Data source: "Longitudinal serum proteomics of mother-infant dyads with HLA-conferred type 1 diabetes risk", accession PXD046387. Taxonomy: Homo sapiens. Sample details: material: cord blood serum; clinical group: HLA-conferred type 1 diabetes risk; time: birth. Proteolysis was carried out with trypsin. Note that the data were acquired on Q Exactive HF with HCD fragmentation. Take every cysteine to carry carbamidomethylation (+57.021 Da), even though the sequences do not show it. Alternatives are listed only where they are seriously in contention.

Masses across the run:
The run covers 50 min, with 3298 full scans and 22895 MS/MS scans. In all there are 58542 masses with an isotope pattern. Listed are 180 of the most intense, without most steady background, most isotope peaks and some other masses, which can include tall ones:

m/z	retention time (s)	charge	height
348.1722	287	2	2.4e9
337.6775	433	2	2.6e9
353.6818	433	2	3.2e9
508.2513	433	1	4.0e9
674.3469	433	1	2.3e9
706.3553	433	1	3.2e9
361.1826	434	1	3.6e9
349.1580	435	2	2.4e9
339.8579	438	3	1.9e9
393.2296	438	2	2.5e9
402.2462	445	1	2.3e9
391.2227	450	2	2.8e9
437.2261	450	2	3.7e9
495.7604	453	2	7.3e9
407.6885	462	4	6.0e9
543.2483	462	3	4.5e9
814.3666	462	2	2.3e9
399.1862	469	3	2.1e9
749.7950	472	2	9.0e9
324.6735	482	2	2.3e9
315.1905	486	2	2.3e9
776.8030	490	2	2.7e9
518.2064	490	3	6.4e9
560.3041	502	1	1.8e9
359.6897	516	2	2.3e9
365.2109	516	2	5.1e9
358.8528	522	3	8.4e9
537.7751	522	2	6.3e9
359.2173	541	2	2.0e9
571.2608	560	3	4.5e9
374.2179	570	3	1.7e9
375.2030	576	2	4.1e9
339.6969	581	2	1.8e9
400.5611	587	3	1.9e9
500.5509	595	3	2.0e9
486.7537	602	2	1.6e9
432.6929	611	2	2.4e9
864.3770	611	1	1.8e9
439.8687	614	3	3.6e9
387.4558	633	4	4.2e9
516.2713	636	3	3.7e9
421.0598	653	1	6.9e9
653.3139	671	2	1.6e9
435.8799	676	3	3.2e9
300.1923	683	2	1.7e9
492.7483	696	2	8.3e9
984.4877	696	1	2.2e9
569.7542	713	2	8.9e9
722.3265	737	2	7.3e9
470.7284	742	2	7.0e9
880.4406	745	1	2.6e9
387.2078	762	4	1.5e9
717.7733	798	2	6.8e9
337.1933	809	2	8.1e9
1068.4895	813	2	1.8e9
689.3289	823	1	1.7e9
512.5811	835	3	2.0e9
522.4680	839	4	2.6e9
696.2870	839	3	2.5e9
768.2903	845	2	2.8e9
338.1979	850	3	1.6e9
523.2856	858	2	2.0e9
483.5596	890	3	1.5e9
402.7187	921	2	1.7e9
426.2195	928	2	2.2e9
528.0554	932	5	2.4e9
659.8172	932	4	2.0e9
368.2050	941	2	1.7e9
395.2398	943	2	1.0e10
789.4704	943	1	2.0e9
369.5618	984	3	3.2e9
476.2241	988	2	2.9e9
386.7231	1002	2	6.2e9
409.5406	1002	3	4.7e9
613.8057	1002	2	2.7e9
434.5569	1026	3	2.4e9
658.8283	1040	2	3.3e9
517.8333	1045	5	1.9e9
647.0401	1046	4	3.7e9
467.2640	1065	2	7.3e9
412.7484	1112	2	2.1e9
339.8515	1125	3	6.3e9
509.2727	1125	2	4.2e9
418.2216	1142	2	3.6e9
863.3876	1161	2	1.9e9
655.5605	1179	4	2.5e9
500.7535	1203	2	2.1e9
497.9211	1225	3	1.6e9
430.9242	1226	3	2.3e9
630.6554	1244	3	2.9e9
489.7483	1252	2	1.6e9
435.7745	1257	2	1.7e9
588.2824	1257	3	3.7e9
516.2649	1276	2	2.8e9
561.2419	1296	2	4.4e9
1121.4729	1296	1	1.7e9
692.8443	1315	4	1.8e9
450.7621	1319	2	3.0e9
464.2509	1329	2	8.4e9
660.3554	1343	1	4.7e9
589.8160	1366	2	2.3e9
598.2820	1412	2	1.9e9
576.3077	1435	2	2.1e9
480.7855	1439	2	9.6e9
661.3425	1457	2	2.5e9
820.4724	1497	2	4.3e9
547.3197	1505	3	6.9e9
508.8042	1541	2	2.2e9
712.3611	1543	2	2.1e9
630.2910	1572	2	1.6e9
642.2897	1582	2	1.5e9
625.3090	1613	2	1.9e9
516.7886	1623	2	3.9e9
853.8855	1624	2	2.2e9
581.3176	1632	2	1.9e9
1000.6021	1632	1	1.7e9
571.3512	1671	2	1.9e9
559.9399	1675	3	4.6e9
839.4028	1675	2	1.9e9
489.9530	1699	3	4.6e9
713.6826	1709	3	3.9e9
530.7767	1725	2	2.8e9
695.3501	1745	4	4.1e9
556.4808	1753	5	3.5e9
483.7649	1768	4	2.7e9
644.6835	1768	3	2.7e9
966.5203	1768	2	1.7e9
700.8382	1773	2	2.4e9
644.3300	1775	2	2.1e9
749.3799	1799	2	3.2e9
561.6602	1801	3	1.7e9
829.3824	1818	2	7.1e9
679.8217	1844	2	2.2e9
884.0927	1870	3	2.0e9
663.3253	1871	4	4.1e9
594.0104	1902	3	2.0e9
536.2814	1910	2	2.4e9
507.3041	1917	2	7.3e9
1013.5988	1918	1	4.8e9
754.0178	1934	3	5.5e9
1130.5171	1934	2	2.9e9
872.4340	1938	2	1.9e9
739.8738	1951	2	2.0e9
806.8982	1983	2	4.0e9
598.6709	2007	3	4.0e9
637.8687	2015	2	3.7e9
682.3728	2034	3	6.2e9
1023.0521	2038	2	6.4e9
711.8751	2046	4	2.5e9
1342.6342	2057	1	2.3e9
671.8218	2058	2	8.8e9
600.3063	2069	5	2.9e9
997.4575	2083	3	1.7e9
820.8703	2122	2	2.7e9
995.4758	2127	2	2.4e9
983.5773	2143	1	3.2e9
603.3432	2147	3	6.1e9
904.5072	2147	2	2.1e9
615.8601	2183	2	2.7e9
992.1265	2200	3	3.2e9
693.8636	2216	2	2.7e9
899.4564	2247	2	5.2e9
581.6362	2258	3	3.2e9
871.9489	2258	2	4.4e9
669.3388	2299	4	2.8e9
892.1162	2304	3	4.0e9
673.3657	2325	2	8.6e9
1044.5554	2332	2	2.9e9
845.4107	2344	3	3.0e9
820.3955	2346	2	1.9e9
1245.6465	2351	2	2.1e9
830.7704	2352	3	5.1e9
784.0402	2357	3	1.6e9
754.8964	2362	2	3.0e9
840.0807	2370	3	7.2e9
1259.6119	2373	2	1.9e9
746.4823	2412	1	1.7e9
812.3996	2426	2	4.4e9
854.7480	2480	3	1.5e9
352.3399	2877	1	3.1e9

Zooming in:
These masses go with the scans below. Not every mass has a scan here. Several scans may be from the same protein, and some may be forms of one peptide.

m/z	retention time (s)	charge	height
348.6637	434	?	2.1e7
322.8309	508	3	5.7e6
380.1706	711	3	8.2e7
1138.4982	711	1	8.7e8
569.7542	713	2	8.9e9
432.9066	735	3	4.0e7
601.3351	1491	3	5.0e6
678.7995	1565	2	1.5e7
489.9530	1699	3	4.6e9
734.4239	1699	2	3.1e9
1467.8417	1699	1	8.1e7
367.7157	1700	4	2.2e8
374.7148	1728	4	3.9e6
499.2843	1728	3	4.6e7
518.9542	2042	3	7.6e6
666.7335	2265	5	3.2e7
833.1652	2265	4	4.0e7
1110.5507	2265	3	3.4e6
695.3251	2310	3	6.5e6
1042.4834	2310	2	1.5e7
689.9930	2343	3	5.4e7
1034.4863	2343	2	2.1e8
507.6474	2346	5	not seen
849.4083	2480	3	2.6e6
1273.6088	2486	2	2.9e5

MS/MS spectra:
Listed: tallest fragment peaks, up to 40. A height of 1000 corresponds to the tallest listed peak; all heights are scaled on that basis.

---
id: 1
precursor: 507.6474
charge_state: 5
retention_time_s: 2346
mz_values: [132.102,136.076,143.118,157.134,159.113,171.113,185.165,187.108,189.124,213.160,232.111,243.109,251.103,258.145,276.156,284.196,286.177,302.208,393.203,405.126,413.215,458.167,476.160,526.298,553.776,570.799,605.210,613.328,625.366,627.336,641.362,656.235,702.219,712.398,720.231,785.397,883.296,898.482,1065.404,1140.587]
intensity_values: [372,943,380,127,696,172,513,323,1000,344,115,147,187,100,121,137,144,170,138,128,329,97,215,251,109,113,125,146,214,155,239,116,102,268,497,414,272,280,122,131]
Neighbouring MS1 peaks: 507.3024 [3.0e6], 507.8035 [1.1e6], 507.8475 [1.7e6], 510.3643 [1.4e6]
Leading candidate: M[Oxidation]PCAEDYLSVVLNQLCVLHEK [high]
Interpreted peaks: Imm-Y (136.076), int(SV-CO) (159.113), int(VL-CO) (185.165), b6 (720.231), y6 (785.397), int(VL) (213.160), y3 (413.215), int(SV) (187.108), y7 (898.482), b7 (883.296), y4 (526.298), b4 (476.160), y5 (625.366), y10++ (627.336), int(NQ) (243.109), int(SVV) (286.177), y6++ (393.203), y9 (1140.587), b3 (405.126), b5 (605.210), b9-H2O (1065.404), y2 (276.156), b6-CH4SO (656.235), y9++ (570.799), b6-H2O (702.219), y2-H2O (258.145)

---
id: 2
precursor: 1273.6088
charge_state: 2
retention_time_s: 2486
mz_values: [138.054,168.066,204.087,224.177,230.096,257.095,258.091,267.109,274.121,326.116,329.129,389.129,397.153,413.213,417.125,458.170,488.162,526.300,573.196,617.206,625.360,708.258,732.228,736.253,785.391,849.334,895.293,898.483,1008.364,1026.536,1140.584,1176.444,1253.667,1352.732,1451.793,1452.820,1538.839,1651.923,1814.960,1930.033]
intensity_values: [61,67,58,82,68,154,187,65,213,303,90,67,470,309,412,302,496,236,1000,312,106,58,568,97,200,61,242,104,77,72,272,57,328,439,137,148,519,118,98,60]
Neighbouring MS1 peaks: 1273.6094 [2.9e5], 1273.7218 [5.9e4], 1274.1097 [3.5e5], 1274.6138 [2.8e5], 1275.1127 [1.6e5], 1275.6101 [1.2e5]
Relative to scan 1, this peptide measures about 12.00 Da heavier. The peaks in common include scan 1's y3, y4, y5, y6, y7 and y9. Shifted by that mass: that scan's b3 to 417.125, b4 to 488.162, b5 to 617.206, b6 to 732.228, b7 to 895.293.
Leading candidate: [Formyl]-MPCAEDYLSVVLNQLCVLHEK [fairly high]
Interpreted peaks: int(PCAED) (573.196), b6 (732.228), y13 (1538.839), b4 (488.162), y11 (1352.732), b3 (417.125), y10 (1253.667), b5 (617.206), y3 (413.213), int(PCAE) (458.170), y9 (1140.584), b7 (895.293), y4 (526.300), int(LC) (274.121), y6 (785.391), int(PC) (258.091), b2 (257.095), y12 (1451.793), y14 (1651.923), y5 (625.360), y7 (898.483), y15 (1814.960), int(PCAEDY) (736.253), int(PCA) (329.129), b8 (1008.364), y8 (1026.536), int(PC-CO) (230.096), a3 (389.129), int(HE) (267.109), y16 (1930.033)

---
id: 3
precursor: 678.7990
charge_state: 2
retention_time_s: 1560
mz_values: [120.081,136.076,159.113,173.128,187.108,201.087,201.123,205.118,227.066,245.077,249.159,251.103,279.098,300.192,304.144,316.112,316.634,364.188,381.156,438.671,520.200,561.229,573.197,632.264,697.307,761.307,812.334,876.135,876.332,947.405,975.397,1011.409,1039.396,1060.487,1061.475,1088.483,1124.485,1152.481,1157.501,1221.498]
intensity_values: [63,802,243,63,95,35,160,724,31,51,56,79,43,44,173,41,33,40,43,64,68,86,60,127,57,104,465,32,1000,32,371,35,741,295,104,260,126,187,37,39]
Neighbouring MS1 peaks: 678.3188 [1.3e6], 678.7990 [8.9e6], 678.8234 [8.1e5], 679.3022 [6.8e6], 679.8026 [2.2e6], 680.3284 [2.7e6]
Leading candidate: RM[Oxidation]PCAEDYLSV [high]
Interpreted peaks: b7 (876.332), Imm-Y (136.076), b8 (1039.396), y2 (205.118), b7-CH4SO (812.334), b8-CH4SO (975.397), b9-CH4SO (1088.483), b9 (1152.481), b2 (304.144), int(LS) (201.123), b5 (632.264), a9 (1124.485), b6 (761.307), y2-H2O (187.108), b4 (561.229), int(DY-CO) (251.103), b8++ (520.200), b7++ (438.671), int(LS-CO) (173.128), int(PCAED) (573.197), b6-CH4SO (697.307), int(ED) (245.077), y3-H2O (300.192), int(DY) (279.098), b6++ (381.156), int(AED) (316.112), int(YLS) (364.188), b10-H2O (1221.498), int(AE) (201.087), b5++ (316.634), int(ED-H2O) (227.066)

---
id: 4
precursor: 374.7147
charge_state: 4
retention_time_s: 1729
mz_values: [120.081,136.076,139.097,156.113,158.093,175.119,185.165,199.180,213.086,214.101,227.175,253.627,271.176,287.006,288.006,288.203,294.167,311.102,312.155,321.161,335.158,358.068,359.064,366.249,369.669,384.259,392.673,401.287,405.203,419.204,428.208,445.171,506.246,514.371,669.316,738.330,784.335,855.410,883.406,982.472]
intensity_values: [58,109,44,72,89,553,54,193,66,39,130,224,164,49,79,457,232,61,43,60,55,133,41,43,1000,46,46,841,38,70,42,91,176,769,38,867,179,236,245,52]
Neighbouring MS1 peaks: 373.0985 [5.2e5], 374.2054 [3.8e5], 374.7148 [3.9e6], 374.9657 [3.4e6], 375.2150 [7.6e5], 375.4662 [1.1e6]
Leading candidate: RHPDYS[Formyl]VVLLLR [fairly high]
Interpreted peaks: y3 (401.287), y4 (514.371), y1 (175.119), y2 (288.203), b7 (883.406), a7 (855.410), b2 (294.167), b4++ (253.627), int(LL-CO) (199.180), b6 (784.335), b4 (506.246), y2-NH3 (271.176), int(LL) (227.175), Imm-Y (136.076), y1-NH3 (158.093), int(PD) (213.086), b5++ (335.158), b8 (982.472), y3-NH3 (384.259), b6++ (392.673), b5 (669.316)

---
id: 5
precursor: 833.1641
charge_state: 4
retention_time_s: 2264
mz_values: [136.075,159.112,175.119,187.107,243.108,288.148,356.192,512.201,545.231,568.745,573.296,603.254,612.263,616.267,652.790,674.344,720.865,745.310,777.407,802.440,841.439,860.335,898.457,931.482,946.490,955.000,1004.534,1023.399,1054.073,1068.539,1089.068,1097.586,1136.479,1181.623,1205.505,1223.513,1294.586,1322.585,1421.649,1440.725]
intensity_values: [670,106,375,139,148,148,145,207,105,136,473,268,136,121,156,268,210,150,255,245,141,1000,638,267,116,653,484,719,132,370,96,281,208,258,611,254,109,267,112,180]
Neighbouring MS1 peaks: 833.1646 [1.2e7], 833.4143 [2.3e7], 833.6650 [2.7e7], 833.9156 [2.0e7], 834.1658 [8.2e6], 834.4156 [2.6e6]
Leading candidate: RMPCAEDYLSVVLNQLCVLHEKTPVSDR [high]
Interpreted peaks: b7 (860.335), b8 (1023.399), Imm-Y (136.075), y16++ (955.000), y15++ (898.457), b10-H2O (1205.505), y17++ (1004.534), y5 (573.296), y1 (175.119), y9 (1068.539), y19++ (1097.586), b10-H2O++ (603.254), y6 (674.344), b11 (1322.585), y8 (931.482), y10 (1181.623), y13++ (777.407), b10 (1223.513), y7 (802.440), y12++ (720.865), b9 (1136.479), b8++ (512.201), y12 (1440.725), b11-H2O++ (652.790), b6 (745.310), int(NQ) (243.108), b2 (288.148), int(LNQ) (356.192), y14++ (841.439), int(SV) (187.107), b10++ (612.263), b9++ (568.745), y18++ (1054.073), b5 (616.267), y16-NH3++ (946.490), b12 (1421.649), a11 (1294.586), int(SV-CO) (159.112), b4 (545.231), y19-NH3++ (1089.068)

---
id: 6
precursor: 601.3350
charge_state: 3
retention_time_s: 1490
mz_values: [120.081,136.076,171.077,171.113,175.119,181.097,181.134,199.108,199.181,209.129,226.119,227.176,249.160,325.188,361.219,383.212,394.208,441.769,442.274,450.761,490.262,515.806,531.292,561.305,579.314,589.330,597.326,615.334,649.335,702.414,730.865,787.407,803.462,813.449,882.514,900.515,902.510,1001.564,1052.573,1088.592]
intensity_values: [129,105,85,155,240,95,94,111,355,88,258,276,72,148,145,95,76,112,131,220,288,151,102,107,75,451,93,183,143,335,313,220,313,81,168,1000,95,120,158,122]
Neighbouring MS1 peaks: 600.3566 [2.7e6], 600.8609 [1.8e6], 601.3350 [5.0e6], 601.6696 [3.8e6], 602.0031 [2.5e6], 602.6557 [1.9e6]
Leading candidate: K[Hex]VPQVSTPTLVEVSR [fairly high]
Interpreted peaks: y8 (900.515), y5 (589.330), y6 (702.414), y7 (803.462), y4 (490.262), int(PQ) (226.119), y1 (175.119), y8++ (450.761), b4 (615.334), int(TP-CO) (171.113), int(VPQ) (325.188), y3 (361.219), y10 (1088.592), y9 (1001.564), int(TP) (199.108), int(TP-H2O) (181.097), b4-H2O (597.326)

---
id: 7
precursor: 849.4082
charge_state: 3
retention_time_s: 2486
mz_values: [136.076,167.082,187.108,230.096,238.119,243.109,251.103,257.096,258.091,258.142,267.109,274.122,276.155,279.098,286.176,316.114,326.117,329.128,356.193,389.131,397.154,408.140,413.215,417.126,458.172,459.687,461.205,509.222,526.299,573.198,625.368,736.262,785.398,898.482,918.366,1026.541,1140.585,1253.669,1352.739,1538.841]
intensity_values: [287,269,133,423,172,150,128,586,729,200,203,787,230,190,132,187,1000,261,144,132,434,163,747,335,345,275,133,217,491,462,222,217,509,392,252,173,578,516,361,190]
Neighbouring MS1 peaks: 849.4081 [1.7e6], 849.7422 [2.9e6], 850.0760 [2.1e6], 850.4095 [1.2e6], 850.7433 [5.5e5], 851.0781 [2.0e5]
The same neutral mass as scan 2, in a different charge state and at about the same time. Shared peaks include scan 2's y5, y6, y7, y8, y9, y10, y11 and y13.
Leading candidate: [Formyl]-MPCAEDYLSVVLNQLCVLHEK [fairly high]
Interpreted peaks: int(LC) (274.122), y3 (413.215), int(PC) (258.091), b2 (257.096), y9 (1140.585), y10 (1253.669), y6 (785.398), y4 (526.299), int(PCAED) (573.198), int(PC-CO) (230.096), y7 (898.482), y11 (1352.739), int(PCAE) (458.172), b3 (417.126), Imm-Y (136.076), int(PCA) (329.128), y2 (276.155), y5 (625.368), int(PCAEDY) (736.262), int(HE) (267.109), y2-H2O (258.142), int(DY) (279.098), y13 (1538.841), int(AED) (316.114), y8 (1026.541), int(EDY) (408.140), int(NQ) (243.109), int(LNQ) (356.193), int(SV) (187.108), int(SVV) (286.176), a3 (389.131), int(DY-CO) (251.103)

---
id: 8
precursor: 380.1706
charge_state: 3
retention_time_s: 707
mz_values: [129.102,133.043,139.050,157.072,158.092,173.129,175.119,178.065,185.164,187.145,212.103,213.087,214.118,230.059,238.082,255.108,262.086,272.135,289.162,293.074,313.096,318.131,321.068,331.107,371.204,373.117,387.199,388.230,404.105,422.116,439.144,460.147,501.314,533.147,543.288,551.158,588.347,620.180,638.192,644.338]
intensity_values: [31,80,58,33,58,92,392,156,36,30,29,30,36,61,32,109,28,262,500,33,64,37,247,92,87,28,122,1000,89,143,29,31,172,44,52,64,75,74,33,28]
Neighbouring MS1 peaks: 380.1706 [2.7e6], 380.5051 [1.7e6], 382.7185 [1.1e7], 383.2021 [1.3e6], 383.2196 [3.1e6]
Leading candidate: CCTESLVNR [high]
Interpreted peaks: y3 (388.230), y2 (289.162), y1 (175.119), y2-NH3 (272.135), b2 (321.068), y4 (501.314), b3 (422.116), b3-H2O (404.105), y3-NH3 (371.204), a1 (133.043), y5 (588.347), b5-H2O (620.180), b4 (551.158), y1-NH3 (158.092), b4-H2O (533.147), int(TES) (318.131), int(VN) (214.118), b5 (638.192), a2 (293.074), int(CT) (262.086)

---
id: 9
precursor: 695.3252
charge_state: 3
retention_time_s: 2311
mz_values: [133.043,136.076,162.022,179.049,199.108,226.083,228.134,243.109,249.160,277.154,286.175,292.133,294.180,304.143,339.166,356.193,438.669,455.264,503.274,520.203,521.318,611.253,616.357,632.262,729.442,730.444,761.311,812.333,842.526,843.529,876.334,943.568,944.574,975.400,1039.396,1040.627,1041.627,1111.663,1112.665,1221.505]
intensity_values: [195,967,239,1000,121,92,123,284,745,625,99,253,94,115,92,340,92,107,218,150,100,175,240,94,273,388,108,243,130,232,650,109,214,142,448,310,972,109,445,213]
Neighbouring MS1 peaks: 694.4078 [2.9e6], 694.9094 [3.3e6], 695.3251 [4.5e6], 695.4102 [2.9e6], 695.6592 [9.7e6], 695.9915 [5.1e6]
Against scan 3, the neutral mass is about 727.37 Da heavier. The peaks in common include that scan's b2, b5, b6, b7, b7++, b8 and b8++.
Leading candidate: RM[Oxidation]PCAEDYLSVVLNQLC [fairly high]
Interpreted peaks: y1 (179.049), Imm-Y (136.076), b7 (876.334), b8 (1039.396), int(LNQ) (356.193), y2 (292.133), b7-CH4SO (812.333), b10-H2O (1221.505), Imm-C(cam) (133.043), b10-H2O++ (611.253), b8++ (520.203), b8-CH4SO (975.400), b2 (304.143), b6 (761.311), int(VLNQ) (455.264), int(SVV) (286.175), b5 (632.262), b7++ (438.669)

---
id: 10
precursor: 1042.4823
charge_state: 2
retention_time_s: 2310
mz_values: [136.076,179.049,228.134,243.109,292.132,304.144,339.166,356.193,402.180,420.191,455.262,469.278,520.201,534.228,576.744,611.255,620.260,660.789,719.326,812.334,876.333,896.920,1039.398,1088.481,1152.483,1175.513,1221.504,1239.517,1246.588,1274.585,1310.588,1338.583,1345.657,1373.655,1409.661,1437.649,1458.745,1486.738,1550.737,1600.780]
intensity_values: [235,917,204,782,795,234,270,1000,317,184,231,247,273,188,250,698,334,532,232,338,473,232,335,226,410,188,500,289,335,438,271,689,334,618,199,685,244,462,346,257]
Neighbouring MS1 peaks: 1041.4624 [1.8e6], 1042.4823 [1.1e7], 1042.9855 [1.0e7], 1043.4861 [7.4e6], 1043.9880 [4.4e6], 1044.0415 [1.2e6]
The same neutral mass as scan 9, at another charge and at about the same time. Shared peaks include scan 9's b2, b7, b8, b8++, y1 and y2.
Leading candidate: RM[Oxidation]PCAEDYLSVVLNQLC [high]
Interpreted peaks: int(LNQ) (356.193), y1 (179.049), y2 (292.132), int(NQ) (243.109), b10-H2O++ (611.255), b11 (1338.583), b12 (1437.649), b12-CH4SO (1373.655), b11-H2O++ (660.789), b10-H2O (1221.504), b7 (876.333), b13-CH4SO (1486.738), b11-CH4SO (1274.585), b9 (1152.483), b13 (1550.737), b7-CH4SO (812.334), b8 (1039.398), b10++ (620.260), y3-H2O (402.180), b10 (1239.517), b8++ (520.201), a11 (1310.588), b14-CH4SO (1600.780), b9++ (576.744), int(LNQL) (469.278), Imm-Y (136.076), b2 (304.144), b12++ (719.326), b15++ (896.920), int(VLNQ) (455.262), b9-CH4SO (1088.481), int(LN) (228.134), a12 (1409.661), b10-CH4SO (1175.513), y3 (420.191)

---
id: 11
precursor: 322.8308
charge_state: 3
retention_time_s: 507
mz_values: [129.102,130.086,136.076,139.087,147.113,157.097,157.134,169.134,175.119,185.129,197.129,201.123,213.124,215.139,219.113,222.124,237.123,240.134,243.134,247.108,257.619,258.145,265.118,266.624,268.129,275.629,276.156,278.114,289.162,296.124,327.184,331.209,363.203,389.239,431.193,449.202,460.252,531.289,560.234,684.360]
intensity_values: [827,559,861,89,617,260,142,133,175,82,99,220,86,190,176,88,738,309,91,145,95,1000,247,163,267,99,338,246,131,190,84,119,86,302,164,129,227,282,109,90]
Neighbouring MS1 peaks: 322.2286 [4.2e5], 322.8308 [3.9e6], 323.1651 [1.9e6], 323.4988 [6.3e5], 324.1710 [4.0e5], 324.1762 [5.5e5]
Leading candidate: TYET[Dehydrated]TLEK [very low]; or TYETT[Dehydrated]LEK [very low]; or TYE[Dehydrated]TTLEK [very low]
Interpreted peaks (first sequence): y2-H2O (258.145), Imm-Y (136.076), y1-H2O (129.102), a2 (237.123), y1 (147.113), y1-NH3 (130.086), y2 (276.156), y3 (389.239), b2 (265.118), int(TL) (215.139), b2-H2O (247.108), b5-H2O (560.234), int(TL-H2O) (197.129), int(LE) (243.134), y6-H2O (684.360)

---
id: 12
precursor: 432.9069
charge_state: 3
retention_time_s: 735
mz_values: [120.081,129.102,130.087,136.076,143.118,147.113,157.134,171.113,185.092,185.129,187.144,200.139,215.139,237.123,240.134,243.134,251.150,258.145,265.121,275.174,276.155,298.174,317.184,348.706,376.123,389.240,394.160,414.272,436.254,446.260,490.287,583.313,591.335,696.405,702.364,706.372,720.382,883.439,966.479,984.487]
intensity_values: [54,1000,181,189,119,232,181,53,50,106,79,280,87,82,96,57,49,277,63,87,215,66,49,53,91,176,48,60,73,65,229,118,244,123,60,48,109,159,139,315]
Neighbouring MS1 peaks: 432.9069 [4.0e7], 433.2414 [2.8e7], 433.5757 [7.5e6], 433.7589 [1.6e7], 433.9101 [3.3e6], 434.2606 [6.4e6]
Leading candidate: LAKTYETTLEK [high]
Interpreted peaks: y1-H2O (129.102), y8 (984.487), int(AK) (200.139), y2-H2O (258.145), y5 (591.335), y1 (147.113), y4 (490.287), y2 (276.155), Imm-Y (136.076), a2 (157.134), y1-NH3 (130.087), y3 (389.240), y7 (883.439), y8-H2O (966.479), y10-H2O++ (583.313), y6 (720.382), b2 (185.129), int(TL) (215.139), int(TY-CO) (237.123), int(TL-CO) (187.144), int(TY) (265.121), y6-H2O (702.364), b4 (414.272), int(LE) (243.134), b6 (706.372), int(TYE) (394.160)

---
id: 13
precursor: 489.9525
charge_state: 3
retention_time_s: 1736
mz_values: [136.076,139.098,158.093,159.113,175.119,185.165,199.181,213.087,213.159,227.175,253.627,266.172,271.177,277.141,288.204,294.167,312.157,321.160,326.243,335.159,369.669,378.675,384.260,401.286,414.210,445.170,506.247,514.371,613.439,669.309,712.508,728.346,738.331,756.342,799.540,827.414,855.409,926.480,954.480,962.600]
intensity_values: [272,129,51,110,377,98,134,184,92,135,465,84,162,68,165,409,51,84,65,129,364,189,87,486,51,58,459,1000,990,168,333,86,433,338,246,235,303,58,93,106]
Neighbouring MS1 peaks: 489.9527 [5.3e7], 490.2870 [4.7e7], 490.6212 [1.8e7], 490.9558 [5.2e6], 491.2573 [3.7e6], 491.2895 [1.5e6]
Relative to scan 4, the neutral mass is about 27.99 Da lighter. Recurring here: scan 4's b4, b4++, b5, b5++, y1, y2, y3 and y4. Shifted by that mass, divided by the ion's charge: scan 4's b6 to 756.342, b6++ to 378.675, b7 to 855.409, b8 to 954.480.
Leading candidate: RHPDYSVVLLLR [high]
Interpreted peaks: y4 (514.371), y5 (613.439), y3 (401.286), b4++ (253.627), b4 (506.247), b6-H2O (738.331), b2 (294.167), y1 (175.119), b6-H2O++ (369.669), b6 (756.342), y6 (712.508), b7 (855.409), Imm-Y (136.076), y7 (799.540), a7 (827.414), b6++ (378.675), int(PD) (213.087), b5 (669.309), y2 (288.204), y2-NH3 (271.177), int(LL) (227.175), int(LL-CO) (199.181), b5++ (335.159), y8 (962.600), int(VL-CO) (185.165), b8 (954.480), int(VL) (213.159), y3-NH3 (384.260), a6 (728.346), a2 (266.172), b2-NH3 (277.141), int(VLL) (326.243), a8 (926.480), y1-NH3 (158.093)

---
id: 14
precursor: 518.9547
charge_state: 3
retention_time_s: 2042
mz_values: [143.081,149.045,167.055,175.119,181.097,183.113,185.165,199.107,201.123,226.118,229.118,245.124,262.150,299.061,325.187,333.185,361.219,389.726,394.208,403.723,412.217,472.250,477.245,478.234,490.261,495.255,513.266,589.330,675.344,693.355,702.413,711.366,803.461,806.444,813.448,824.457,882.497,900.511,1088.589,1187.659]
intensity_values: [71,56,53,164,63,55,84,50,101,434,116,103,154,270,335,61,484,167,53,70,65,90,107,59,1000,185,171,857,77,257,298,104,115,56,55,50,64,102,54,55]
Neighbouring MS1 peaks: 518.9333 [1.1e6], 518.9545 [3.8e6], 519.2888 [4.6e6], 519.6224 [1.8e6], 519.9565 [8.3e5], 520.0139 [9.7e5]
Compared with scan 6, this peptide measures about 247.14 Da lighter. Shared peaks include that scan's y1, y3, y4, y5, y6, y7, y8 and y10.
Leading candidate: [Carbamyl]-VPQVSTPTLVEVSR [medium]
Interpreted peaks: y4 (490.261), y5 (589.330), y3 (361.219), int(PQ) (226.118), int(PQV) (325.187), y6 (702.413), int(PQVST) (513.266), y1 (175.119), y2 (262.150), int(VE) (229.118), y7 (803.461), y2-NH3 (245.124), y8 (900.511), int(VE-CO) (201.123), y4-H2O (472.250), b1 (143.081), int(PQVS) (412.217), y8-H2O (882.497), int(TP-H2O) (181.097), y11 (1187.659), y10 (1088.589), int(TP) (199.107)

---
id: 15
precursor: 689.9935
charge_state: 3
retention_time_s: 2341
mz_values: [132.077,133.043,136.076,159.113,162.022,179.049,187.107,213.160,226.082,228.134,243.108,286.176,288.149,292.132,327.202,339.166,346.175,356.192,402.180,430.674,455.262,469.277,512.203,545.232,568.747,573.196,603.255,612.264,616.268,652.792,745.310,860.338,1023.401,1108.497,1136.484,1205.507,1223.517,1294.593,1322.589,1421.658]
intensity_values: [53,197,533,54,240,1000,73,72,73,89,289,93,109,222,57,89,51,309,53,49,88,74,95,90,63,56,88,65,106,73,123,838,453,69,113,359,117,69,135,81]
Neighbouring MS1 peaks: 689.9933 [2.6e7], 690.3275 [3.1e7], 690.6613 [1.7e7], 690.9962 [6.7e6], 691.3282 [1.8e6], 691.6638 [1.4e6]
Compared with scan 10, the neutral mass is about 15.99 Da lighter. Shared peaks include that scan's y1 and y2. Shifted by that mass, divided by the ion's charge: scan 10's b2 to 288.149, b7 to 860.338, b8 to 1023.401, b8++ to 512.203, b9 to 1136.484.
Leading candidate: RMPCAEDYLSVVLNQLC [high]
Interpreted peaks: y1 (179.049), b7 (860.338), Imm-Y (136.076), b8 (1023.401), b10-H2O (1205.507), int(LNQ) (356.192), int(NQ) (243.108), y2 (292.132), Imm-C(cam) (133.043), b11 (1322.589), b6 (745.310), b10 (1223.517), b9 (1136.484), b2 (288.149), b5 (616.268), b8++ (512.203), int(SVV) (286.176), b4 (545.232), int(LN) (228.134), b10-H2O++ (603.255), int(VLNQ) (455.262), b12 (1421.658), int(LNQL) (469.277), int(SV) (187.107), b11-H2O++ (652.792), int(VL) (213.160), a9 (1108.497), a11 (1294.593), b10++ (612.264), b9++ (568.747), int(VLN) (327.202), int(PCAED) (573.196), int(SV-CO) (159.113), y3-H2O (402.180), b7++ (430.674)

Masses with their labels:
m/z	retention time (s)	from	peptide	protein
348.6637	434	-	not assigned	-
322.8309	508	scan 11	TYET[Dehydrated]TLEK (site uncertain)	ALB
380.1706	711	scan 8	CCTESLVNR	ALB
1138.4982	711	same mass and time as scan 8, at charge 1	CCTESLVNR	ALB
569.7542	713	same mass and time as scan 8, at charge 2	CCTESLVNR	ALB
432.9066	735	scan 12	LAKTYETTLEK	ALB
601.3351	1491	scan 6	K[Hex]VPQVSTPTLVEVSR	ALB
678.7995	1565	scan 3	RM[Oxidation]PCAEDYLSV	ALB
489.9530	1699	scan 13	RHPDYSVVLLLR	ALB
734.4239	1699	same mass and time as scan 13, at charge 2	RHPDYSVVLLLR	ALB
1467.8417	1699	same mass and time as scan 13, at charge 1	RHPDYSVVLLLR	ALB
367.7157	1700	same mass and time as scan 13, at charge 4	RHPDYSVVLLLR	ALB
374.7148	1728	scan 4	RHPDYS[Formyl]VVLLLR	ALB
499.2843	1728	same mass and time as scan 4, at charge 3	RHPDYS[Formyl]VVLLLR	ALB
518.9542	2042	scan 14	[Carbamyl]-VPQVSTPTLVEVSR (uncertain)	ALB, if the peptide is right
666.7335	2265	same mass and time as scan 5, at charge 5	RMPCAEDYLSVVLNQLCVLHEKTPVSDR	ALB
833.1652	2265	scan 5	RMPCAEDYLSVVLNQLCVLHEKTPVSDR	ALB
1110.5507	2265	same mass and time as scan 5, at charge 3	RMPCAEDYLSVVLNQLCVLHEKTPVSDR	ALB
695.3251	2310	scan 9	RM[Oxidation]PCAEDYLSVVLNQLC	ALB
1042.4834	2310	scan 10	RM[Oxidation]PCAEDYLSVVLNQLC	ALB
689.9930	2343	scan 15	RMPCAEDYLSVVLNQLC	ALB
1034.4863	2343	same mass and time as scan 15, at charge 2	RMPCAEDYLSVVLNQLC	ALB
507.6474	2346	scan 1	M[Oxidation]PCAEDYLSVVLNQLCVLHEK	ALB
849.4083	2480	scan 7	[Formyl]-MPCAEDYLSVVLNQLCVLHEK	ALB
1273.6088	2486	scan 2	[Formyl]-MPCAEDYLSVVLNQLCVLHEK	ALB

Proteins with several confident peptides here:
- Scans 1, 2, 3, 4, 5, 6, 7, 8, 9, 10, 11, 12, 13 and 15: 9 peptides of Albumin (ALB, P02768). These scans cover residues 361-383, 438-452, 469-496 and 500-508 of its 609 residues. Scan 14 may belong here too.